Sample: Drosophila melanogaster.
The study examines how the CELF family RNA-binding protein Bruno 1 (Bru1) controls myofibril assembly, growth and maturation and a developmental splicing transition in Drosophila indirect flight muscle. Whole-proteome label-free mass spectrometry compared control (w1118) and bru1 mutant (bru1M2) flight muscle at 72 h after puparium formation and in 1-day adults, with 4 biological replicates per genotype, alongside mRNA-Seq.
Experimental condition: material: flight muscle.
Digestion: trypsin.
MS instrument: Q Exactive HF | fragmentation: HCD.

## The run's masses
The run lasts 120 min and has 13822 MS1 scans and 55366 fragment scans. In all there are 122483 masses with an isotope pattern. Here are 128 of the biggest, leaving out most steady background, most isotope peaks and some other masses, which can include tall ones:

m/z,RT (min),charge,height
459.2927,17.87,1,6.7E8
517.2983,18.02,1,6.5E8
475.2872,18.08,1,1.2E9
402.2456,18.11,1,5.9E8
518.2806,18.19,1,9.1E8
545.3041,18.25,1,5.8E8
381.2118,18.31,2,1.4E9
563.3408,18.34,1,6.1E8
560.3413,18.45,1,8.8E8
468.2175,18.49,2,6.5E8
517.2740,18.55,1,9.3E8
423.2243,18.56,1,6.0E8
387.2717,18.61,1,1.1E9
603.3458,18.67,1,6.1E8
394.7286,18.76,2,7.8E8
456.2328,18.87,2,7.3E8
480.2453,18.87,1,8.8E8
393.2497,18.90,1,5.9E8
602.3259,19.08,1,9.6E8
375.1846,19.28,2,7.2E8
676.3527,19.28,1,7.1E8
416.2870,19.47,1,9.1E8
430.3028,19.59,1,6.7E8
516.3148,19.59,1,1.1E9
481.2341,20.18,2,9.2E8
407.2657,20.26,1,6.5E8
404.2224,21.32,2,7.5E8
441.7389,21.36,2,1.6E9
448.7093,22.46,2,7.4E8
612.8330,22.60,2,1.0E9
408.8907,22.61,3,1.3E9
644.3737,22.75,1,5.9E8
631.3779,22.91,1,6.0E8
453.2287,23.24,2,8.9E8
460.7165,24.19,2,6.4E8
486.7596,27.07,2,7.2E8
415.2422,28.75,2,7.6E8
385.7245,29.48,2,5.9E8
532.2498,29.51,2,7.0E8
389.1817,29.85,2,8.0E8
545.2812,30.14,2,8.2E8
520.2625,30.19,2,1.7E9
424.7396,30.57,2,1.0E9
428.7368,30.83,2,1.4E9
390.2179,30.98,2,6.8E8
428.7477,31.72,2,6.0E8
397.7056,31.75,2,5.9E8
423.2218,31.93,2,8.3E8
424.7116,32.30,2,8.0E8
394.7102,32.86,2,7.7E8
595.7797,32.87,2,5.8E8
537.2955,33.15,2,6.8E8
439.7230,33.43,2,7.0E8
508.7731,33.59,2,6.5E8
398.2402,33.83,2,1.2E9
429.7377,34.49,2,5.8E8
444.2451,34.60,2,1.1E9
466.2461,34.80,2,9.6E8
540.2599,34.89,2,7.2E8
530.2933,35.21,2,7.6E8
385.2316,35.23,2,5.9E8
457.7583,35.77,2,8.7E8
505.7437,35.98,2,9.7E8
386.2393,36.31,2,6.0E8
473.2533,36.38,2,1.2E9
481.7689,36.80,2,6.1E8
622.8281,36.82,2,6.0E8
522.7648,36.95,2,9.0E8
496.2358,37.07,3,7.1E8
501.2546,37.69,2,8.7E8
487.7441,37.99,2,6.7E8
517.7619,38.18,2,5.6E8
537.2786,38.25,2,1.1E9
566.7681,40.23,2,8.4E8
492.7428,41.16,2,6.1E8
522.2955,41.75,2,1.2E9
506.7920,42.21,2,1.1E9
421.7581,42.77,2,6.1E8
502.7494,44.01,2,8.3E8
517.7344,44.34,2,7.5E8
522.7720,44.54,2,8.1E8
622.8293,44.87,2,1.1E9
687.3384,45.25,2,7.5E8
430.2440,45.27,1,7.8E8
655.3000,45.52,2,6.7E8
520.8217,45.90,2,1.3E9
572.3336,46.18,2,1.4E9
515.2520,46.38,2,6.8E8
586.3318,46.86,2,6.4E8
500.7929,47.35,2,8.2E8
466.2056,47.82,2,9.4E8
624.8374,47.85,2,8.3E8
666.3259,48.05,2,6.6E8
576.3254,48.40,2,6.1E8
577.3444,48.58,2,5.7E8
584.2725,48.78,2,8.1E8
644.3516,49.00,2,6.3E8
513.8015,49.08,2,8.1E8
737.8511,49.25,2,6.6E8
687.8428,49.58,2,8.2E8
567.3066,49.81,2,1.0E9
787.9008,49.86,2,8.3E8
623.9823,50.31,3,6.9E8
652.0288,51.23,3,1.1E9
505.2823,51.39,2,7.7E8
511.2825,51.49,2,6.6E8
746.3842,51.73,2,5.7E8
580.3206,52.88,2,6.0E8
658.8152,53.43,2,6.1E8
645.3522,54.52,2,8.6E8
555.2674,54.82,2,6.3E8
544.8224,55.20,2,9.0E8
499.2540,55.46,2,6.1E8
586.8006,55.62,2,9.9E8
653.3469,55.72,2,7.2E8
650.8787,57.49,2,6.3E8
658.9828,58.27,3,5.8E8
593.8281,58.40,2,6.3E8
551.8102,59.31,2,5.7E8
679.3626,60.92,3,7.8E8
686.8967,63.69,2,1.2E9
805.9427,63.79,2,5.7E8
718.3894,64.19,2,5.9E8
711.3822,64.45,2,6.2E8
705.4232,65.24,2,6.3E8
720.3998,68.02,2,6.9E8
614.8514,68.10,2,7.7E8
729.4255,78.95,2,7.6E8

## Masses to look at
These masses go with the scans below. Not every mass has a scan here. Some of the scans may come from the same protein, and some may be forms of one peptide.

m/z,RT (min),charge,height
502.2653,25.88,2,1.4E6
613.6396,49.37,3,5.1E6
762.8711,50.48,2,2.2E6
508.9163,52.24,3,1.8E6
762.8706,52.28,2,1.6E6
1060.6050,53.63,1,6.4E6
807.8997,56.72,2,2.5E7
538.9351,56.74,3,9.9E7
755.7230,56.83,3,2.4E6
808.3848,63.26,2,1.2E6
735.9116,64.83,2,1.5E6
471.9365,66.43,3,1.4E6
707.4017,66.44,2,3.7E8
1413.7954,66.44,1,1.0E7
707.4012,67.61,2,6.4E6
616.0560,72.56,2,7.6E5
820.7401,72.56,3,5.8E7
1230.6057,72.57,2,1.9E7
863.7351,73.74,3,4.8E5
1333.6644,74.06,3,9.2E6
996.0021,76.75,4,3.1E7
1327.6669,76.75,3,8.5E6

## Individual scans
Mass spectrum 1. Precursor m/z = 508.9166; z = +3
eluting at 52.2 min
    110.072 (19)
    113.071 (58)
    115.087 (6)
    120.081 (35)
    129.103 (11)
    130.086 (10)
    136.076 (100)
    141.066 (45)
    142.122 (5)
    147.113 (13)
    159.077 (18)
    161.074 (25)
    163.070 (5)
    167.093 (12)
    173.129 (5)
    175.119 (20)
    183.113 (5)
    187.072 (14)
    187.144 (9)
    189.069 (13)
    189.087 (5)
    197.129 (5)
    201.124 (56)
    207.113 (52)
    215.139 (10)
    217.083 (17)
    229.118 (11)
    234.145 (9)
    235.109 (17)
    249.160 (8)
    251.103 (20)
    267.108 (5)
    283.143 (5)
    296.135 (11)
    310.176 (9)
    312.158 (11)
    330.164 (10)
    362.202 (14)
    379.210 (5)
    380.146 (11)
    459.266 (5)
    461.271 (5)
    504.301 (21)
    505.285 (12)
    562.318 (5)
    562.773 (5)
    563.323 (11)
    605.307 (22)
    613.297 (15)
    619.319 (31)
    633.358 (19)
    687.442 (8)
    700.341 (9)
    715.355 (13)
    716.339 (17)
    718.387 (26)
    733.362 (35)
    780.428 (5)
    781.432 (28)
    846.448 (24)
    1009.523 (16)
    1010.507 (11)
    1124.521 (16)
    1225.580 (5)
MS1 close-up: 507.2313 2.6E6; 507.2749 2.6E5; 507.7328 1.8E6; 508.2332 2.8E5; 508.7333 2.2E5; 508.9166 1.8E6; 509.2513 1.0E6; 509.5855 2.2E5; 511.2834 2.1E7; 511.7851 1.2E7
Candidate: ADLTDYIQTH[Carbamidomethyl]YK, 75%
Protein: Mitochondrial-processing peptidase subunit beta (UQCR-C1, Q9VFF0), if the peptide is right
Assignments:
- 136.076: imm(Y)
- 733.362: y5
- 846.448: y6
- 605.307: y4
- 110.072: imm(H)
- 159.077: a2
- 716.339: y5-NH3
- 1009.523: y7
- 613.297: y9(2+)
- 187.072: b2
- 147.113: y1
- 715.355: y5-H2O
- 129.103: y1-H2O
- 312.158: internal DLT-H2O
- 380.146: internal TDY
- 330.164: internal DLT
- 130.086: y1-NH3
- 310.176: y2
- 1225.580: y9
- 562.773: y8(2+)

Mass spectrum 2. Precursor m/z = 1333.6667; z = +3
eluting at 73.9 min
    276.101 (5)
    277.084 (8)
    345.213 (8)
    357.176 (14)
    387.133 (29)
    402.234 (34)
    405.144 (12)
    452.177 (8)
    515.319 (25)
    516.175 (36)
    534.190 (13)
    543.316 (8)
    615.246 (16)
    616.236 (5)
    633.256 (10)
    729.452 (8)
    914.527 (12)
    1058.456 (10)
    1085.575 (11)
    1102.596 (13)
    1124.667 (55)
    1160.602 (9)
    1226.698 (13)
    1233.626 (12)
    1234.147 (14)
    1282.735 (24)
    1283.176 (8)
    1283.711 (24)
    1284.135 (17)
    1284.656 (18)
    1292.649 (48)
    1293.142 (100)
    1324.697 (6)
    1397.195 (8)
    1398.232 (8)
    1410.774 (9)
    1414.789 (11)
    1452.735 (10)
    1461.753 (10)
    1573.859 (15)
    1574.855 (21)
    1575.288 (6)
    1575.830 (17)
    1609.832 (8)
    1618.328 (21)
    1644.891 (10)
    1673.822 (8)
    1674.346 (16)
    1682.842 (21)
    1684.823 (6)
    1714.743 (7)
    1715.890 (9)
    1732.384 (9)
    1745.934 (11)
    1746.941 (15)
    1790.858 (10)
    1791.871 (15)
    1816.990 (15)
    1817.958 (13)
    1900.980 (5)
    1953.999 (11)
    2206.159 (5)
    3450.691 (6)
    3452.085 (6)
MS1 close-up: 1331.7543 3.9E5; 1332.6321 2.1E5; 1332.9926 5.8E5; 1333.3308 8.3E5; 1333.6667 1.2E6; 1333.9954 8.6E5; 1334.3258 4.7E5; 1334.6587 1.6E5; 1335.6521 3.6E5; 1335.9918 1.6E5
Candidate: EM[Oxidation]QEVESNLQEVVFDHLHATAYQGTPLGQTILGPTK via the M+2 peak, 99%
Protein: Mitochondrial-processing peptidase subunit beta (UQCR-C1, Q9VFF0)
Assignments:
- 1124.667: y11
- 516.175: b4-H2O
- 402.234: y4
- 387.133: b3-H2O
- 515.319: y5
- 1282.735: y13
- 1574.855: y15 iso1
- 1618.328: y30(2+)
- 1682.842: y31(2+)
- 615.246: b5-H2O
- 1674.346: y31-NH3(2+)
- 1816.990: y18
- 1573.859: y15
- 1746.941: y17 iso1
- 357.176: internal QEV
- 534.190: b4
- 1102.596: y21(2+)
- 914.527: y9
- 405.144: b3
- 1233.626: y23(2+)
- 1745.934: y17
- 1058.456: b9-H2O
- 633.256: b5
- 1644.891: y16
- 1452.735: y27-NH3(2+)
- 1410.774: y14
- 1732.384: y32(2+)
- 345.213: y3
- 729.452: y7
- 277.084: b2
- 1609.832: y30-NH3(2+)
- 1283.176: y24(2+)
- 276.101: internal M[Oxidation]Q
- 616.236: b5-NH3

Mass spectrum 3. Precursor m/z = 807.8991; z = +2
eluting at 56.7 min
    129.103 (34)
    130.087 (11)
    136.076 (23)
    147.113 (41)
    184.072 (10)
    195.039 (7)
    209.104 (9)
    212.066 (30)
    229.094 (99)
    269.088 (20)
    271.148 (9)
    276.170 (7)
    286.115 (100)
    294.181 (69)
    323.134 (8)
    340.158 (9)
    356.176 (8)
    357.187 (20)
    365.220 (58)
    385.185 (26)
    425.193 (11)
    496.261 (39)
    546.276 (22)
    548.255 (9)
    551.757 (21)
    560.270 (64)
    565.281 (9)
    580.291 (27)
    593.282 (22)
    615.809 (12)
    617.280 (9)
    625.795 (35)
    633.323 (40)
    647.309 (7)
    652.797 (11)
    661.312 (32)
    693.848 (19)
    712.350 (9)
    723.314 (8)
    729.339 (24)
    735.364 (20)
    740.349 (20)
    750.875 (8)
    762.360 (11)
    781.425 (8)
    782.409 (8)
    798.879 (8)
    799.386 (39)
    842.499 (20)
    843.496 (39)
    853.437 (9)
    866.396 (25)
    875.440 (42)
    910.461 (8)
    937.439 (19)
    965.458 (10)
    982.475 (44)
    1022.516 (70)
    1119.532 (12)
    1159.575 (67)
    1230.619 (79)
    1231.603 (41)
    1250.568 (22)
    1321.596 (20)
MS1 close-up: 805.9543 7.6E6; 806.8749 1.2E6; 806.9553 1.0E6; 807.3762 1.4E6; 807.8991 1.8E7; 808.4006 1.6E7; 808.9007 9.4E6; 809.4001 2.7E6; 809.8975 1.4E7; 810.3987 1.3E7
Candidate: NNGVAHFLEHMAFK, 99%
Protein: Mitochondrial-processing peptidase subunit beta (UQCR-C1, Q9VFF0)
Assignments:
- 286.115: b3
- 229.094: b2
- 1230.619: y10
- 1022.516: y8
- 294.181: y2
- 1159.575: y9
- 560.270: b10(2+)
- 365.220: y3
- 982.475: b9
- 875.440: y7
- 147.113: y1
- 633.323: y5
- 496.261: y4
- 799.386: parent-NH3(2+)
- 625.795: b11(2+)
- 129.103: y1-H2O
- 661.312: b12(2+)
- 212.066: b2-NH3
- 580.291: y9(2+)
- 385.185: b4
- 1250.568: b11
- 593.282: b6
- 551.757: b10-NH3(2+)
- 1321.596: b12
- 269.088: b3-NH3
- 740.349: b7
- 357.187: a4
- 693.848: y12(2+)
- 615.809: y10(2+)
- 1119.532: b10
- 130.087: y1-NH3
- 762.360: y6
- 652.797: b12-NH3(2+)
- 965.458: b9-NH3
- 209.104: internal AH
- 853.437: b8
- 617.280: b11-NH3(2+)
- 712.350: a7
- 723.314: b7-NH3
- 750.875: y13(2+)
- 276.170: y2-H2O

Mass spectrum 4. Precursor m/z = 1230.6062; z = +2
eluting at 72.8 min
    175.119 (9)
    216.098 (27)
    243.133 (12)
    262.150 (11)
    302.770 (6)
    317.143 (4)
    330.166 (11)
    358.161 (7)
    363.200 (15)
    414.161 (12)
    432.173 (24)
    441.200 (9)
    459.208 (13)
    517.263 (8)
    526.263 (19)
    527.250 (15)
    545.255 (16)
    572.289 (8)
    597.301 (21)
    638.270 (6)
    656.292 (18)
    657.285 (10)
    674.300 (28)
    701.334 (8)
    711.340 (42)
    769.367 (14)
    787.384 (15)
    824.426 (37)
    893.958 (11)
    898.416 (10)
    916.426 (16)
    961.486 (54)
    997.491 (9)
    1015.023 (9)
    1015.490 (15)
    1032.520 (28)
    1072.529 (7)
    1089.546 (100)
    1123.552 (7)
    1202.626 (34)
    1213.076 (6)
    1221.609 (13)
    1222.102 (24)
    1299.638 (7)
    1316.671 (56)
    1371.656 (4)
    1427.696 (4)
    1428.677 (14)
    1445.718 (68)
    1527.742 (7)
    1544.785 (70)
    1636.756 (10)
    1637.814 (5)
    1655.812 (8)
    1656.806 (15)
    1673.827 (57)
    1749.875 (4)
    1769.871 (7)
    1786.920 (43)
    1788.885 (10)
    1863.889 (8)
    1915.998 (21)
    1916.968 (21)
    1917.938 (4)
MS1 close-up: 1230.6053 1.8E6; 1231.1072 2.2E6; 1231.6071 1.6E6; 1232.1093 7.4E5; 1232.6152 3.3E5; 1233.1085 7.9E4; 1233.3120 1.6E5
Candidate: SQTDLELEVENLGAHLNAYTSR, 99%
Protein: Mitochondrial-processing peptidase subunit beta (UQCR-C1, Q9VFF0)
Assignments:
- 1089.546: y10
- 1544.785: y14
- 1445.718: y13
- 1673.827: y15
- 1316.671: y12
- 961.486: y8
- 1786.920: y16
- 711.340: y6
- 824.426: y7
- 1202.626: y11
- 674.300: b6
- 1032.520: y9
- 216.098: b2
- 432.173: b4
- 1222.102: parent-NH3(2+)
- 597.301: y5
- 526.263: y4
- 656.292: b6-H2O
- 545.255: b5
- 916.426: b8
- 1015.490: b9
- 1656.806: y15-NH3
- 527.250: b5-H2O
- 787.384: b7
- 363.200: y3
- 1428.677: b13
- 769.367: b7-H2O
- 1221.609: parent-H2O(2+)
- 459.208: internal TDLE
- 414.161: b4-H2O
- 243.133: internal LE
- 262.150: y2
- 330.166: internal TDL
- 893.958: y16(2+)
- 898.416: b8-H2O
- 997.491: b9-H2O
- 175.119: y1
- 1015.023: y18(2+)
- 517.263: a5
- 1655.812: y15-H2O
- 1863.889: b17
- 1299.638: y12-NH3
- 1527.742: y14-NH3
- 1769.871: y16-NH3
- 358.161: internal DLE
- 1072.529: y19(2+)
- 1427.696: y13-H2O
- 1371.656: b12
- 317.143: b3
- 1917.938: b18-NH3
- 1749.875: b16

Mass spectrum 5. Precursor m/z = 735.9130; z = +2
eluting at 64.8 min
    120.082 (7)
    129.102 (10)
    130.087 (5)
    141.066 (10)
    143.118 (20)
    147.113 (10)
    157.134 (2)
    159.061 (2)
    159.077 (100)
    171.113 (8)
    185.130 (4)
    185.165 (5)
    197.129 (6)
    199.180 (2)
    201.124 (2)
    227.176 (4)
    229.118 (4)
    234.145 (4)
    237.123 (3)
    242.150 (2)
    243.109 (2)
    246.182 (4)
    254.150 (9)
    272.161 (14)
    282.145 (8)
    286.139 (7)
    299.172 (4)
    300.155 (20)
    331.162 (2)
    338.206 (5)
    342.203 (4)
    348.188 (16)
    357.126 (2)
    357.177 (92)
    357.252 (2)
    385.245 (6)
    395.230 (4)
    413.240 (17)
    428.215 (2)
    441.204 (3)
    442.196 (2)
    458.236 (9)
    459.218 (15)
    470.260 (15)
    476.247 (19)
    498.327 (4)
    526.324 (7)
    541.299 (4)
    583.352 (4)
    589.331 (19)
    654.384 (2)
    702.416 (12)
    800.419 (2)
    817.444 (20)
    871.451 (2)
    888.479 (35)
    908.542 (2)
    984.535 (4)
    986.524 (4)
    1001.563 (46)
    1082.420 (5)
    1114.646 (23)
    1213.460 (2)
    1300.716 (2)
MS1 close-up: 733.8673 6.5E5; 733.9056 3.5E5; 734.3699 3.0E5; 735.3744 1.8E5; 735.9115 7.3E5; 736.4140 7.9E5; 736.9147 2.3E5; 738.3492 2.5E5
Candidate: AVE[Carbamidomethyl]ILADIIQNSK, 85%
Protein: Mitochondrial-processing peptidase subunit beta (UQCR-C1, Q9VFF0)
Assignments:
- 357.177: b3
- 1001.563: y9
- 888.479: y8
- 1114.646: y10
- 143.118: a2
- 300.155: internal E[Carbamidomethyl]I
- 817.444: y7
- 476.247: y4
- 589.331: y5
- 413.240: internal E[Carbamidomethyl]IL
- 348.188: y3
- 459.218: y4-NH3
- 470.260: b4
- 272.161: internal E[Carbamidomethyl]I-CO
- 702.416: y6
- 129.102: y1-H2O
- 147.113: y1
- 458.236: y4-H2O
- 171.113: b2
- 282.145: internal E[Carbamidomethyl]I-H2O
- 286.139: internal VE[Carbamidomethyl]
- 130.087: y1-NH3
- 984.535: y9-NH3
- 234.145: y2
- 227.176: internal IL
- 229.118: internal DI
- 342.203: internal DII
- 395.230: internal E[Carbamidomethyl]IL-H2O
- 185.130: internal LA
- 242.150: internal IQ
- 1300.716: y11
- 331.162: y3-NH3
- 201.124: internal DI-CO
- 199.180: internal IL-CO
- 654.384: b6
- 157.134: internal LA-CO
- 243.109: internal QN
- 800.419: y7-NH3
- 871.451: y8-NH3

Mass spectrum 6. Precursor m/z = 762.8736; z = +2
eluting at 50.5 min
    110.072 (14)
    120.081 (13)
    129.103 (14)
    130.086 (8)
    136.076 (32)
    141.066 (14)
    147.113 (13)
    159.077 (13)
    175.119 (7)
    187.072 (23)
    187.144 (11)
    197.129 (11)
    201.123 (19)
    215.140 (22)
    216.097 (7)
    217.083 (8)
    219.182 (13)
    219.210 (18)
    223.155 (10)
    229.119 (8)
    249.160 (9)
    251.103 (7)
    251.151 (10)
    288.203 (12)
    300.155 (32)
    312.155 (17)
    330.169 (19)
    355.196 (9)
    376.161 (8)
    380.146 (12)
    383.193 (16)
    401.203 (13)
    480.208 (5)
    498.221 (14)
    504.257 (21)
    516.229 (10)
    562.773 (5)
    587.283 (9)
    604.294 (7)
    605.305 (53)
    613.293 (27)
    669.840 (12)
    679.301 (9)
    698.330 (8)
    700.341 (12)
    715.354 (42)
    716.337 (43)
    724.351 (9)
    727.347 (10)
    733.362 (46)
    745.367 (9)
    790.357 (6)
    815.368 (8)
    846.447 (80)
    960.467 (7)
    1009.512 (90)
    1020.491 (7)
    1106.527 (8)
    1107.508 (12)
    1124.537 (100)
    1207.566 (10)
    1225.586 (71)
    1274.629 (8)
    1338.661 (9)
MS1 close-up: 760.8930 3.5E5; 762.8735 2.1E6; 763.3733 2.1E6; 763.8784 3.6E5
Candidate: ADLTDYIQTH[Carbamidomethyl]YK, 75%
Protein: Mitochondrial-processing peptidase subunit beta (UQCR-C1, Q9VFF0), if the peptide is right
Assignments:
- 1124.537: y8
- 1009.512: y7
- 846.447: y6
- 1225.586: y9
- 605.305: y4
- 733.362: y5
- 716.337: y5-NH3
- 715.354: y5-H2O
- 300.155: b3
- 136.076: imm(Y)
- 613.293: y9(2+)
- 187.072: b2
- 215.140: internal LT
- 504.257: y3
- 201.123: internal DL-CO
- 330.169: internal DLT
- 312.155: internal DLT-H2O
- 383.193: b4-H2O
- 129.103: y1-H2O
- 498.221: b5-H2O
- 110.072: imm(H)
- 401.203: b4
- 147.113: y1
- 159.077: a2
- 669.840: y10(2+)
- 1107.508: y8-NH3
- 380.146: internal TDY
- 197.129: internal LT-H2O
- 187.144: internal LT-CO
- 1207.566: y9-H2O
- 516.229: b5
- 727.347: y11(2+)
- 679.301: b6
- 1338.661: y10
- 229.119: internal DL
- 217.083: internal TD
- 1106.527: y8-H2O
- 130.086: y1-NH3
- 604.294: y9-H2O(2+)
- 562.773: y8(2+)

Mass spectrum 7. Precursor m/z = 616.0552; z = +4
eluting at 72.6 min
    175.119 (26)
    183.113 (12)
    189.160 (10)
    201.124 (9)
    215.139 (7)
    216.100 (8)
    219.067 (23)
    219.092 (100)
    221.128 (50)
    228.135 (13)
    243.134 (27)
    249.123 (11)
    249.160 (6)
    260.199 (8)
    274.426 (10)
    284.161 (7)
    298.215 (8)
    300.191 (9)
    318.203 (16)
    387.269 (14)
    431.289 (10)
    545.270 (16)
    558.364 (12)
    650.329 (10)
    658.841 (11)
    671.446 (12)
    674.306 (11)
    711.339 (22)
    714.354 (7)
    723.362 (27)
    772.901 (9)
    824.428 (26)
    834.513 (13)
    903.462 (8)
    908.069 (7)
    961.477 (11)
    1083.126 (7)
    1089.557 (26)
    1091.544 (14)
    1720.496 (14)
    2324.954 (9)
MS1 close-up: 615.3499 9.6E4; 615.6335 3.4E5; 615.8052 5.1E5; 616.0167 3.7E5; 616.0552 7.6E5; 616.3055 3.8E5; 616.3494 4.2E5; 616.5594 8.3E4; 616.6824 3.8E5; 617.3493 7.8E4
Candidate: SQTDLELEVENLGAHLNAYTSR via the M+1 peak, 90%
Protein: Mitochondrial-processing peptidase subunit beta (UQCR-C1, Q9VFF0)
Assignments:
- 723.362: y13(2+)
- 1089.557: y10
- 175.119: y1
- 824.428: y7
- 711.339: y6
- 545.270: y10(2+)
- 674.306: b6
- 658.841: y12(2+)
- 961.477: y8
- 650.329: y12-NH3(2+)
- 772.901: y14(2+)
- 216.100: b2
- 714.354: y13-H2O(2+)

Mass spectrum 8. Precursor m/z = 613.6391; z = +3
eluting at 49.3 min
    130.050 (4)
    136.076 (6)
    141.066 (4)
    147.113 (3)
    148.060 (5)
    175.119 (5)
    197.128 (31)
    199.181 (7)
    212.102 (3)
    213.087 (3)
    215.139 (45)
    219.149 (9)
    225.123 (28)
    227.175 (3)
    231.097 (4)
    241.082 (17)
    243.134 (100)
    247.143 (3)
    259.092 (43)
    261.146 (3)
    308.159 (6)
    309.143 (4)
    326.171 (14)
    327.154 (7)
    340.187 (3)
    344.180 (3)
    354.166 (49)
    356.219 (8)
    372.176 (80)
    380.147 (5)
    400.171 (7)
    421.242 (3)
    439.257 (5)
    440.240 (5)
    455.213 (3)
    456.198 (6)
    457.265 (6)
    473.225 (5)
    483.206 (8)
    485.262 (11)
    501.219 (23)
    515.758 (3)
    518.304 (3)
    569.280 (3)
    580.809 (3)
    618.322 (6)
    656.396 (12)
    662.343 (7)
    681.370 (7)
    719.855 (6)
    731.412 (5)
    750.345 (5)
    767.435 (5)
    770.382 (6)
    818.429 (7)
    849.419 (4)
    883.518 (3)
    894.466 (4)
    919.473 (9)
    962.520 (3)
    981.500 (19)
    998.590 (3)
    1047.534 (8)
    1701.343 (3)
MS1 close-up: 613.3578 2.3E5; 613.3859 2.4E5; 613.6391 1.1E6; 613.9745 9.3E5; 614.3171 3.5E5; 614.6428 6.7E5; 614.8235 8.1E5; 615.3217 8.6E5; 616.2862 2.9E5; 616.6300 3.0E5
Candidate: ADLTDYIQTHYK[Carbamidomethyl]ASR, 40%
Protein: Mitochondrial-processing peptidase subunit beta (UQCR-C1, Q9VFF0), if the peptide is right
Assignments:
- 919.473: y7
- 1047.534: y8
- 818.429: y6
- 681.370: y5
- 662.343: y10(2+)
- 136.076: imm(Y)
- 770.382: y12(2+)
- 719.855: y11(2+)
- 175.119: y1
- 518.304: y4
- 515.758: y8-NH3(2+)
- 580.809: y9(2+)

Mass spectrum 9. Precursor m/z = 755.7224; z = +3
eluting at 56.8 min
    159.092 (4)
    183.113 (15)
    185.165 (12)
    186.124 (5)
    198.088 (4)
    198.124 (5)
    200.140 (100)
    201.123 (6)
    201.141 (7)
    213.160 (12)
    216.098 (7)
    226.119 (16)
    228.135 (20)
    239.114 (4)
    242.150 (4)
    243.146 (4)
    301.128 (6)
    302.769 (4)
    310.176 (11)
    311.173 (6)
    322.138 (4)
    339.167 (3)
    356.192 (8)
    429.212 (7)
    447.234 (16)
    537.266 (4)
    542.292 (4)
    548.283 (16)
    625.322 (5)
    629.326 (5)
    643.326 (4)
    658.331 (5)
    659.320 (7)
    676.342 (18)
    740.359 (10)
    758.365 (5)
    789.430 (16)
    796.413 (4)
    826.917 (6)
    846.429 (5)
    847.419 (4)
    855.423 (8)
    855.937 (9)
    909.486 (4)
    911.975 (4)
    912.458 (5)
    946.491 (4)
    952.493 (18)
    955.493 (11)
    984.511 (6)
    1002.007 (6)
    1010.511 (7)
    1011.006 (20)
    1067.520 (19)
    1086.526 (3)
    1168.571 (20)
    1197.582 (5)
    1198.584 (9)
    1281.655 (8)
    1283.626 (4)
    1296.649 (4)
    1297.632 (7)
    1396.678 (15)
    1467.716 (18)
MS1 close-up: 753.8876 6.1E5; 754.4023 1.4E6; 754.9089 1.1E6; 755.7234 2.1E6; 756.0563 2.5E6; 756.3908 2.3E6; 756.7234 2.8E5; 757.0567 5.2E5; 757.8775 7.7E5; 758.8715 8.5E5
Candidate: NIQSIGK[Carbamidomethyl]ADLTDYIQTHYK, 90%
Protein: Mitochondrial-processing peptidase subunit beta (UQCR-C1, Q9VFF0)
Assignments:
- 200.140: a2
- 1011.006: y17-NH3(2+)
- 228.135: b2
- 1168.571: y9
- 1067.520: y8
- 952.493: y7
- 676.342: y5
- 1467.716: y12
- 789.430: y6
- 548.283: y4
- 447.234: y3
- 183.113: internal SI-H2O
- 1396.678: y11
- 310.176: y2
- 955.493: y16(2+)
- 1281.655: y10
- 855.423: y14(2+)
- 356.192: b3
- 659.320: y5-NH3
- 1010.511: y17-H2O(2+)
- 216.098: internal QS
- 429.212: internal GK[Carbamidomethyl]AD
- 201.141: a2 iso1
- 301.128: internal HY
- 984.511: b9
- 201.123: internal SI
- 826.917: y13(2+)
- 658.331: y5-H2O
- 846.429: y14-H2O(2+)
- 911.975: y15(2+)
- 1296.649: b12-NH3
- 239.114: internal TH
- 242.150: internal IQ
- 946.491: y16-H2O(2+)
- 198.088: internal QS-H2O
- 243.146: internal GK[Carbamidomethyl]
- 339.167: b3-NH3

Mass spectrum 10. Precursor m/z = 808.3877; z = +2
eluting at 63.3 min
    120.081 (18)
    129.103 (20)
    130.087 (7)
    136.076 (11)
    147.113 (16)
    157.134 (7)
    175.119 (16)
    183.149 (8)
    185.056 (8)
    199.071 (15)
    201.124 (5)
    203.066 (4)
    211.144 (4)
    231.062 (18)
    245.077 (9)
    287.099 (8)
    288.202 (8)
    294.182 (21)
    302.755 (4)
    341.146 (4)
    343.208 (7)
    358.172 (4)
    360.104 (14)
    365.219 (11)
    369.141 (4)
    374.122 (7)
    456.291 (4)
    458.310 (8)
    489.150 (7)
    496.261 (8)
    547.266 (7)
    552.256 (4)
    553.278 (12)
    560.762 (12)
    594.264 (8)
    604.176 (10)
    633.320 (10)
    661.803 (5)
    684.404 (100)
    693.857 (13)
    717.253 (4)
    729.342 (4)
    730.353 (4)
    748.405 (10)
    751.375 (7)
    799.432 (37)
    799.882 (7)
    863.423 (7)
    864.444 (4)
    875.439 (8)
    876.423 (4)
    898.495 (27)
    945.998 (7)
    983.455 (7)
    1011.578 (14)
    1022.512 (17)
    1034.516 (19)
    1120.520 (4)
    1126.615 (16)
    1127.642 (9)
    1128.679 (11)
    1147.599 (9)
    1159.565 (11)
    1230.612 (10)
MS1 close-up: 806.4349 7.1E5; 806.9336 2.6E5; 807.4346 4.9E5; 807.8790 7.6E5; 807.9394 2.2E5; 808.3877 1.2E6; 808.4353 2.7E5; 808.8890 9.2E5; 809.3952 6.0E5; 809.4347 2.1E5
Against scan 3, this peptide measures about 0.98 Da heavier. Shared peaks include scan 3's y3, y4, y5, y7, y8, y9, y10 and y12(2+). Shifted by that mass, divided by the ion's charge: scan 3's b3 to 287.099, b6 to 594.264, b9 to 983.455, b10 to 1120.520, b10(2+) to 560.762.
Candidate: NN[Deamidated]GVAHFLEHMAFK, 95%
Protein: Mitochondrial-processing peptidase subunit beta (UQCR-C1, Q9VFF0)
Assignments:
- 294.182: y2
- 129.103: y1-H2O
- 120.081: imm(F)
- 1022.512: y8
- 147.113: y1
- 693.857: y12(2+)
- 560.762: b10(2+)
- 365.219: y3
- 1159.565: y9
- 1230.612: y10
- 633.320: y5
- 496.261: y4
- 287.099: b3
- 875.439: y7
- 594.264: b6
- 130.087: y1-NH3
- 983.455: b9
- 751.375: y13(2+)
- 799.882: parent-NH3(2+)
- 661.803: b12(2+)
- 552.256: b10-NH3(2+)
- 369.141: b4-NH3
- 1120.520: b10

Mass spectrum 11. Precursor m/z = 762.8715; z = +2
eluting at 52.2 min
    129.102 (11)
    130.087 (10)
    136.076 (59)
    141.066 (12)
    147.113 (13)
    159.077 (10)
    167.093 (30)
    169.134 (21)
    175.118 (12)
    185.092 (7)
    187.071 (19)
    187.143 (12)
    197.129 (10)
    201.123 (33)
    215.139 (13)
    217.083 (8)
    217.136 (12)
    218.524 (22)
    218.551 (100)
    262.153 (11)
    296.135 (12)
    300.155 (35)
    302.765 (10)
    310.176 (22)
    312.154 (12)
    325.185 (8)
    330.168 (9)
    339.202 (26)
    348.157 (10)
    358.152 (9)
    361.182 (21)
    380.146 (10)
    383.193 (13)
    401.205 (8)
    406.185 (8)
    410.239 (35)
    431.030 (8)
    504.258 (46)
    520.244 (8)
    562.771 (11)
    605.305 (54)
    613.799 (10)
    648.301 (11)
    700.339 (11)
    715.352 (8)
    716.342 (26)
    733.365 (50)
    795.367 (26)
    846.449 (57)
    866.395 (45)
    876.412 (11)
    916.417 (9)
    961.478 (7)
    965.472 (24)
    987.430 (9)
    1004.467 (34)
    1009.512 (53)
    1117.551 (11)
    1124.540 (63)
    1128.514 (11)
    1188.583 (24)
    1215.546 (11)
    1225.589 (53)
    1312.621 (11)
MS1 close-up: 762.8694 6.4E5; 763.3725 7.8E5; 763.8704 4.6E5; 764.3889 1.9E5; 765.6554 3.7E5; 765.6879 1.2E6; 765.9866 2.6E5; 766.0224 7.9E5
Candidate: ADLTDYIQTH[Carbamidomethyl]YK, 90%
Protein: Mitochondrial-processing peptidase subunit beta (UQCR-C1, Q9VFF0)
Assignments:
- 1124.540: y8
- 136.076: imm(Y)
- 846.449: y6
- 605.305: y4
- 1009.512: y7
- 1225.589: y9
- 733.365: y5
- 504.258: y3
- 300.155: b3
- 1004.467: b9-NH3
- 716.342: y5-NH3
- 310.176: y2
- 187.071: b2
- 383.193: b4-H2O
- 215.139: internal LT
- 147.113: y1
- 312.154: internal DLT-H2O
- 187.143: internal LT-CO
- 296.135: internal TH[Carbamidomethyl]
- 129.102: y1-H2O
- 562.771: y8(2+)
- 130.087: y1-NH3
- 197.129: internal LT-H2O
- 159.077: a2
- 380.146: internal TDY
- 330.168: internal DLT
- 358.152: internal H[Carbamidomethyl]Y
- 401.205: b4
- 715.352: y5-H2O
- 217.083: internal TD
- 520.244: internal DYIQ

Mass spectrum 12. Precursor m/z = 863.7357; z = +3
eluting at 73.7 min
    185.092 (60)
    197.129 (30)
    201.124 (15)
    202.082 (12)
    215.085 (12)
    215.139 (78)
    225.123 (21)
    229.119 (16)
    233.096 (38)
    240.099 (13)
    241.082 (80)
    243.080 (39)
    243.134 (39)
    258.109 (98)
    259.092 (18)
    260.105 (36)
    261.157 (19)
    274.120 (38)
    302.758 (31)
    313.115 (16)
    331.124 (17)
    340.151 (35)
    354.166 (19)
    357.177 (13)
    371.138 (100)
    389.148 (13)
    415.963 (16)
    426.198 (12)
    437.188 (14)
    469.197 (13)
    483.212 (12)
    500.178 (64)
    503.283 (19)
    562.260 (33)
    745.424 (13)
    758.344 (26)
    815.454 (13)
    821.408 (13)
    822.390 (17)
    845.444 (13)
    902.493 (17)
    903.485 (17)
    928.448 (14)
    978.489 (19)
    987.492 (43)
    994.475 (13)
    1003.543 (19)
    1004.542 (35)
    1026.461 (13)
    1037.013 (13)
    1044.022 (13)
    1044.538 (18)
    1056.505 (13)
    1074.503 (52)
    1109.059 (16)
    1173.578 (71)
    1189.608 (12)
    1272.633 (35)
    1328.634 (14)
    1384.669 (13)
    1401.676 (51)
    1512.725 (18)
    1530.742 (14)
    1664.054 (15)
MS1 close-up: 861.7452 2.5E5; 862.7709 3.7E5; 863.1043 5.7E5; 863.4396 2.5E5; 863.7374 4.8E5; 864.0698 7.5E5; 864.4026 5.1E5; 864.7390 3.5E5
Candidate: EMQEVESNLQEVVFDHLHATAY, 85%
Protein: Mitochondrial-processing peptidase subunit beta (UQCR-C1, Q9VFF0)
Assignments:
- 371.138: b3-H2O
- 500.178: b4-H2O
- 1074.503: y9
- 1401.676: y12
- 243.080: b2-H2O
- 233.096: a2
- 1272.633: y11
- 562.260: y5
- 354.166: y3
- 331.124: internal ESN
- 313.115: internal ESN-H2O
- 357.177: internal QEV
- 389.148: b3

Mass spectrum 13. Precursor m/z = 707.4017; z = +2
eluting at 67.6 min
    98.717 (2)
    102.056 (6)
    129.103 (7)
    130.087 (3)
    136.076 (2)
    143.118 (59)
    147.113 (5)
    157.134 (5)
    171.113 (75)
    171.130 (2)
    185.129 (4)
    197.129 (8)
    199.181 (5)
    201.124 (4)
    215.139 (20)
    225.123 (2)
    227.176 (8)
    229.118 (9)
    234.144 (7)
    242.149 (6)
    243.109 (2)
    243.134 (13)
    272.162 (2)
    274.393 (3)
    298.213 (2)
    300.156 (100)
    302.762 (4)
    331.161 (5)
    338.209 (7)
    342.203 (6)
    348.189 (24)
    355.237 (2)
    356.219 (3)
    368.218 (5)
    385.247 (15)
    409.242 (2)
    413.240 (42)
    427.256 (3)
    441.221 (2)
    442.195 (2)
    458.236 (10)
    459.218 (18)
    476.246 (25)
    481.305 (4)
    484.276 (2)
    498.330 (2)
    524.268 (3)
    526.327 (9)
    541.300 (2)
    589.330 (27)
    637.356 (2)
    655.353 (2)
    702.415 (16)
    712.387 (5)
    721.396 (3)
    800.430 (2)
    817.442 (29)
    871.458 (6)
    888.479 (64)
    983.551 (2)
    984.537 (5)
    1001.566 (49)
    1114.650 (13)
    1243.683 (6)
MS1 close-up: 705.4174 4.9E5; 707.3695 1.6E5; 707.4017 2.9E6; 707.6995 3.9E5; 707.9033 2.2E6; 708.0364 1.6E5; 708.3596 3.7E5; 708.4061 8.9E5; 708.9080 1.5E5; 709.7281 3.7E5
Relative to scan 5, the neutral mass is about 57.02 Da lighter. The peaks in common include scan 5's y3, y4, y5, y6, y7, y8, y9 and y10. Shifted by that mass: that scan's b3 to 300.156, b4 to 413.240, y11 to 1243.683.
Candidate: AVEILADIIQNSK, 99%
Protein: Mitochondrial-processing peptidase subunit beta (UQCR-C1, Q9VFF0)
Assignments:
- 300.156: b3
- 171.113: b2
- 888.479: y8
- 143.118: a2
- 1001.566: y9
- 413.240: b4
- 817.442: y7
- 589.330: y5
- 476.246: y4
- 348.189: y3
- 215.139: internal EI-CO
- 459.218: y4-NH3
- 702.415: y6
- 385.247: a4
- 243.134: internal EI
- 1114.650: y10
- 458.236: y4-H2O
- 526.327: b5
- 229.118: internal VE
- 227.176: internal IL
- 338.209: internal EIL-H2O
- 129.103: y1-H2O
- 234.144: y2
- 242.149: internal IQ
- 871.458: y8-NH3
- 1243.683: y11
- 102.056: imm(E)
- 342.203: internal VEI
- 199.181: internal IL-CO
- 984.537: y9-NH3
- 147.113: y1
- 712.387: b7
- 331.161: y3-NH3
- 157.134: internal LA-CO
- 201.124: internal VE-CO
- 185.129: internal LA
- 130.087: y1-NH3
- 427.256: internal EILA
- 356.219: internal EIL
- 355.237: internal IIQ
- 243.109: internal QN
- 983.551: y9-H2O
- 498.330: a5
- 272.162: a3
- 298.213: internal ILA
- 225.123: internal EI-H2O

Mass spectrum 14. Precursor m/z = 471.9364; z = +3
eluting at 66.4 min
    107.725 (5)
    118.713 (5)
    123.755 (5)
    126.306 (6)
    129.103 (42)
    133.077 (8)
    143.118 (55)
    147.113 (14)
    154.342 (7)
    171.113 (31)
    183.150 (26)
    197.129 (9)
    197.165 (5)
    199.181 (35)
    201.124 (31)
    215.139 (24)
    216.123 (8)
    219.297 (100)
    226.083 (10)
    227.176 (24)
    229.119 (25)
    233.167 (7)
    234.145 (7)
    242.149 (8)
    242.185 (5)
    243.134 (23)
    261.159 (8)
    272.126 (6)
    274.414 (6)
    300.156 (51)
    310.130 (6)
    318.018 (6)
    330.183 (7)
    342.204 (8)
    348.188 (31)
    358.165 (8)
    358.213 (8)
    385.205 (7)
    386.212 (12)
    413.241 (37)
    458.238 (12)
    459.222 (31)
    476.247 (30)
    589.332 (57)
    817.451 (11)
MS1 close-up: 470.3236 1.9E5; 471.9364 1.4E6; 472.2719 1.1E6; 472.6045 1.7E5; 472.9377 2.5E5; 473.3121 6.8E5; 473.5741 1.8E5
Same neutral mass as scan 13, in a different charge state. Recurring here: scan 13's b3, b4, y1, y2, y3, y4, y5 and y7.
Candidate: AVEILADIIQNSK, 99%
Protein: Mitochondrial-processing peptidase subunit beta (UQCR-C1, Q9VFF0)
Assignments:
- 589.332: y5
- 143.118: a2
- 300.156: b3
- 129.103: y1-H2O
- 413.241: b4
- 199.181: internal IL-CO
- 201.124: internal VE-CO
- 459.222: y4-NH3
- 171.113: b2
- 348.188: y3
- 476.247: y4
- 229.119: internal VE
- 227.176: internal IL
- 215.139: internal EI-CO
- 243.134: internal EI
- 147.113: y1
- 458.238: y4-H2O
- 817.451: y7
- 342.204: internal VEI
- 242.149: internal IQ
- 234.145: y2

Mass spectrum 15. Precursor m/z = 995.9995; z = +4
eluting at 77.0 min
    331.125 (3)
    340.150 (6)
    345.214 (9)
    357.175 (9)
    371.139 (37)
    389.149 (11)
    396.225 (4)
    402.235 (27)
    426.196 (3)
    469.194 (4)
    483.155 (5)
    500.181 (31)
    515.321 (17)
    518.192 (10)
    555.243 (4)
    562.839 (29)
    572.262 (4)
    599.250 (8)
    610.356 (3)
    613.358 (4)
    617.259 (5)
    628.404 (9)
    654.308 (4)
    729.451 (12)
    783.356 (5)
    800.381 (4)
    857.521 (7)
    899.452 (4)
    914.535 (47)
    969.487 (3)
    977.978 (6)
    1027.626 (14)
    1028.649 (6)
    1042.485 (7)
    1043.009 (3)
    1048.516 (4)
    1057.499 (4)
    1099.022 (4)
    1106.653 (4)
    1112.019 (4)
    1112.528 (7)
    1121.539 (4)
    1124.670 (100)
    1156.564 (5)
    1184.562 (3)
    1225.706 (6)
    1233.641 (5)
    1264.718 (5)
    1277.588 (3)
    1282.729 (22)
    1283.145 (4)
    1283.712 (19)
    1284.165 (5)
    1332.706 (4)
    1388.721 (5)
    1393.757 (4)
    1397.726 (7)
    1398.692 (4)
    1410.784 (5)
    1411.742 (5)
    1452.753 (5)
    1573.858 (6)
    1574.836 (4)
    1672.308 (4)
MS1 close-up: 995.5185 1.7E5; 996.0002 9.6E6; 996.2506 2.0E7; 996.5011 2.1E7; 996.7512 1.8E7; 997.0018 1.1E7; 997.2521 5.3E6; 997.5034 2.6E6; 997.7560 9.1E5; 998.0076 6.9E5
Candidate: EMQEVESNLQEVVFDHLHATAYQGTPLGQTILGPTK, 99%
Protein: Mitochondrial-processing peptidase subunit beta (UQCR-C1, Q9VFF0)
Assignments:
- 1124.670: y11
- 914.535: y9
- 371.139: b3-H2O
- 500.181: b4-H2O
- 562.839: y11(2+)
- 402.235: y4
- 1282.729: y13
- 515.321: y5
- 1027.626: y10
- 729.451: y7
- 389.149: b3
- 518.192: b4
- 628.404: y6
- 357.175: internal QEV
- 345.214: y3
- 599.250: b5-H2O
- 857.521: y8
- 1225.706: y12
- 1573.858: y15
- 1410.784: y14
- 1452.753: y27-NH3(2+)
- 617.259: b5
- 1264.718: y13-H2O
- 1233.641: y23(2+)
- 1388.721: y26-NH3(2+)
- 1393.757: y14-NH3
- 1106.653: y11-H2O
- 1332.706: y25(2+)
- 1574.836: y29(2+)
- 396.225: internal PLGQ
- 613.358: y12(2+)
- 1277.588: b22-NH3(2+)
- 610.356: internal PLGQTI
- 331.125: internal ESN

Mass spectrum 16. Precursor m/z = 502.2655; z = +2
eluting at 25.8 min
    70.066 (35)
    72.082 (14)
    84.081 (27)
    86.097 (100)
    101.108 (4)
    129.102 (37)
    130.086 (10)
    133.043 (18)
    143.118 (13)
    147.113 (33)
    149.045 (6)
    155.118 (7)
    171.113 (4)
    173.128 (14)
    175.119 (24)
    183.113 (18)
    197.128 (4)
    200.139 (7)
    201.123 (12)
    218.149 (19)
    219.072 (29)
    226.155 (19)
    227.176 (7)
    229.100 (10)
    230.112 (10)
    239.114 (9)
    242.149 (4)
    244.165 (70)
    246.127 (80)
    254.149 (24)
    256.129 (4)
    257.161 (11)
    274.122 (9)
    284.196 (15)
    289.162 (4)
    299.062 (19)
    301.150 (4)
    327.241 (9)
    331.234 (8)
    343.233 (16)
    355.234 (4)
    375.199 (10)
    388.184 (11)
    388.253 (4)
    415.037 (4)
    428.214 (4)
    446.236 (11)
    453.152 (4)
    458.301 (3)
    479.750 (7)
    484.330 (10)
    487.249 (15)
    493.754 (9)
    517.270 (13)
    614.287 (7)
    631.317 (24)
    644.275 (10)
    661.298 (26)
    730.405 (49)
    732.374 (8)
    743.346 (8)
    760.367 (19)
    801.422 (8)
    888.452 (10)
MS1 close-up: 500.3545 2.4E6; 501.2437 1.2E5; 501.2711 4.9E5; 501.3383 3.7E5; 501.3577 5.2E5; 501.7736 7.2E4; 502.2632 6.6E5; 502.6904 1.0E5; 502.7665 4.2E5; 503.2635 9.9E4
Candidate: C[Carbamidomethyl]LSK[Carbamidomethyl]DVPK, 45%
Protein: Mitochondrial-processing peptidase subunit beta (UQCR-C1, Q9VFF0), if the peptide is right
Assignments:
- 86.097: imm(L/I)
- 246.127: a2
- 244.165: y2
- 730.405: y6
- 129.102: y1-H2O
- 70.066: imm(P)
- 147.113: y1
- 84.081: imm(K-NH3)
- 661.298: b5
- 760.367: b6
- 226.155: y2-H2O
- 183.113: internal LS-H2O
- 133.043: a1
- 343.233: y3
- 487.249: internal SK[Carbamidomethyl]DV
- 72.082: imm(V)
- 173.128: internal LS-CO
- 201.123: internal LS
- 388.184: internal SK[Carbamidomethyl]D
- 644.275: b5-NH3
- 130.086: y1-NH3
- 493.754: parent-NH3(2+)
- 274.122: b2
- 732.374: a6
- 743.346: b6-NH3
- 301.150: internal K[Carbamidomethyl]D
- 197.128: internal VP
- 101.108: imm(K)

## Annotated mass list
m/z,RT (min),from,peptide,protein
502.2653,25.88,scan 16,C[Carbamidomethyl]LSK[Carbamidomethyl]DVPK (only a guess),"UQCR-C1, if the peptide is right"
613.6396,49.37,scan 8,ADLTDYIQTHYK[Carbamidomethyl]ASR (only a guess),"UQCR-C1, if the peptide is right"
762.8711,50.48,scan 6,ADLTDYIQTH[Carbamidomethyl]YK (uncertain),"UQCR-C1, if the peptide is right"
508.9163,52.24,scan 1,ADLTDYIQTH[Carbamidomethyl]YK (uncertain),"UQCR-C1, if the peptide is right"
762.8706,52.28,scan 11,ADLTDYIQTH[Carbamidomethyl]YK,UQCR-C1
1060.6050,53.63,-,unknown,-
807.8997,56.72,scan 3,NNGVAHFLEHMAFK,UQCR-C1
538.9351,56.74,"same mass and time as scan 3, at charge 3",NNGVAHFLEHMAFK,UQCR-C1
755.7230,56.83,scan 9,NIQSIGK[Carbamidomethyl]ADLTDYIQTHYK,UQCR-C1
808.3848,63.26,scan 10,NN[Deamidated]GVAHFLEHMAFK,UQCR-C1
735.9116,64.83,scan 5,AVE[Carbamidomethyl]ILADIIQNSK,UQCR-C1
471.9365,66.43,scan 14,AVEILADIIQNSK,UQCR-C1
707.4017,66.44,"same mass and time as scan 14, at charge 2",AVEILADIIQNSK,UQCR-C1
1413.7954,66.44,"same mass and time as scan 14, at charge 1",AVEILADIIQNSK,UQCR-C1
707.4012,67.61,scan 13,AVEILADIIQNSK,UQCR-C1
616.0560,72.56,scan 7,SQTDLELEVENLGAHLNAYTSR via the M+1 peak,UQCR-C1
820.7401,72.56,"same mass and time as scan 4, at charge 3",SQTDLELEVENLGAHLNAYTSR,UQCR-C1
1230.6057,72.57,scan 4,SQTDLELEVENLGAHLNAYTSR,UQCR-C1
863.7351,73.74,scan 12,EMQEVESNLQEVVFDHLHATAY,UQCR-C1
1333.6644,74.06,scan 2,EM[Oxidation]QEVESNLQEVVFDHLHATAYQGTPLGQTILGPTK via the M+2 peak,UQCR-C1
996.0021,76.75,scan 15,EMQEVESNLQEVVFDHLHATAYQGTPLGQTILGPTK,UQCR-C1
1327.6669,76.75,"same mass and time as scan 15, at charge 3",EMQEVESNLQEVVFDHLHATAYQGTPLGQTILGPTK,UQCR-C1

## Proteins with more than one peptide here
- Scans 2, 3, 4, 5, 7, 9, 10, 11, 12, 13, 14 and 15: 7 peptides of Mitochondrial-processing peptidase subunit beta (UQCR-C1, Q9VFF0). These scans cover residues 79-92, 98-119, 136-148 and 164-218 of its 470 residues. Scans 1, 6, 8 and 16 may belong here too.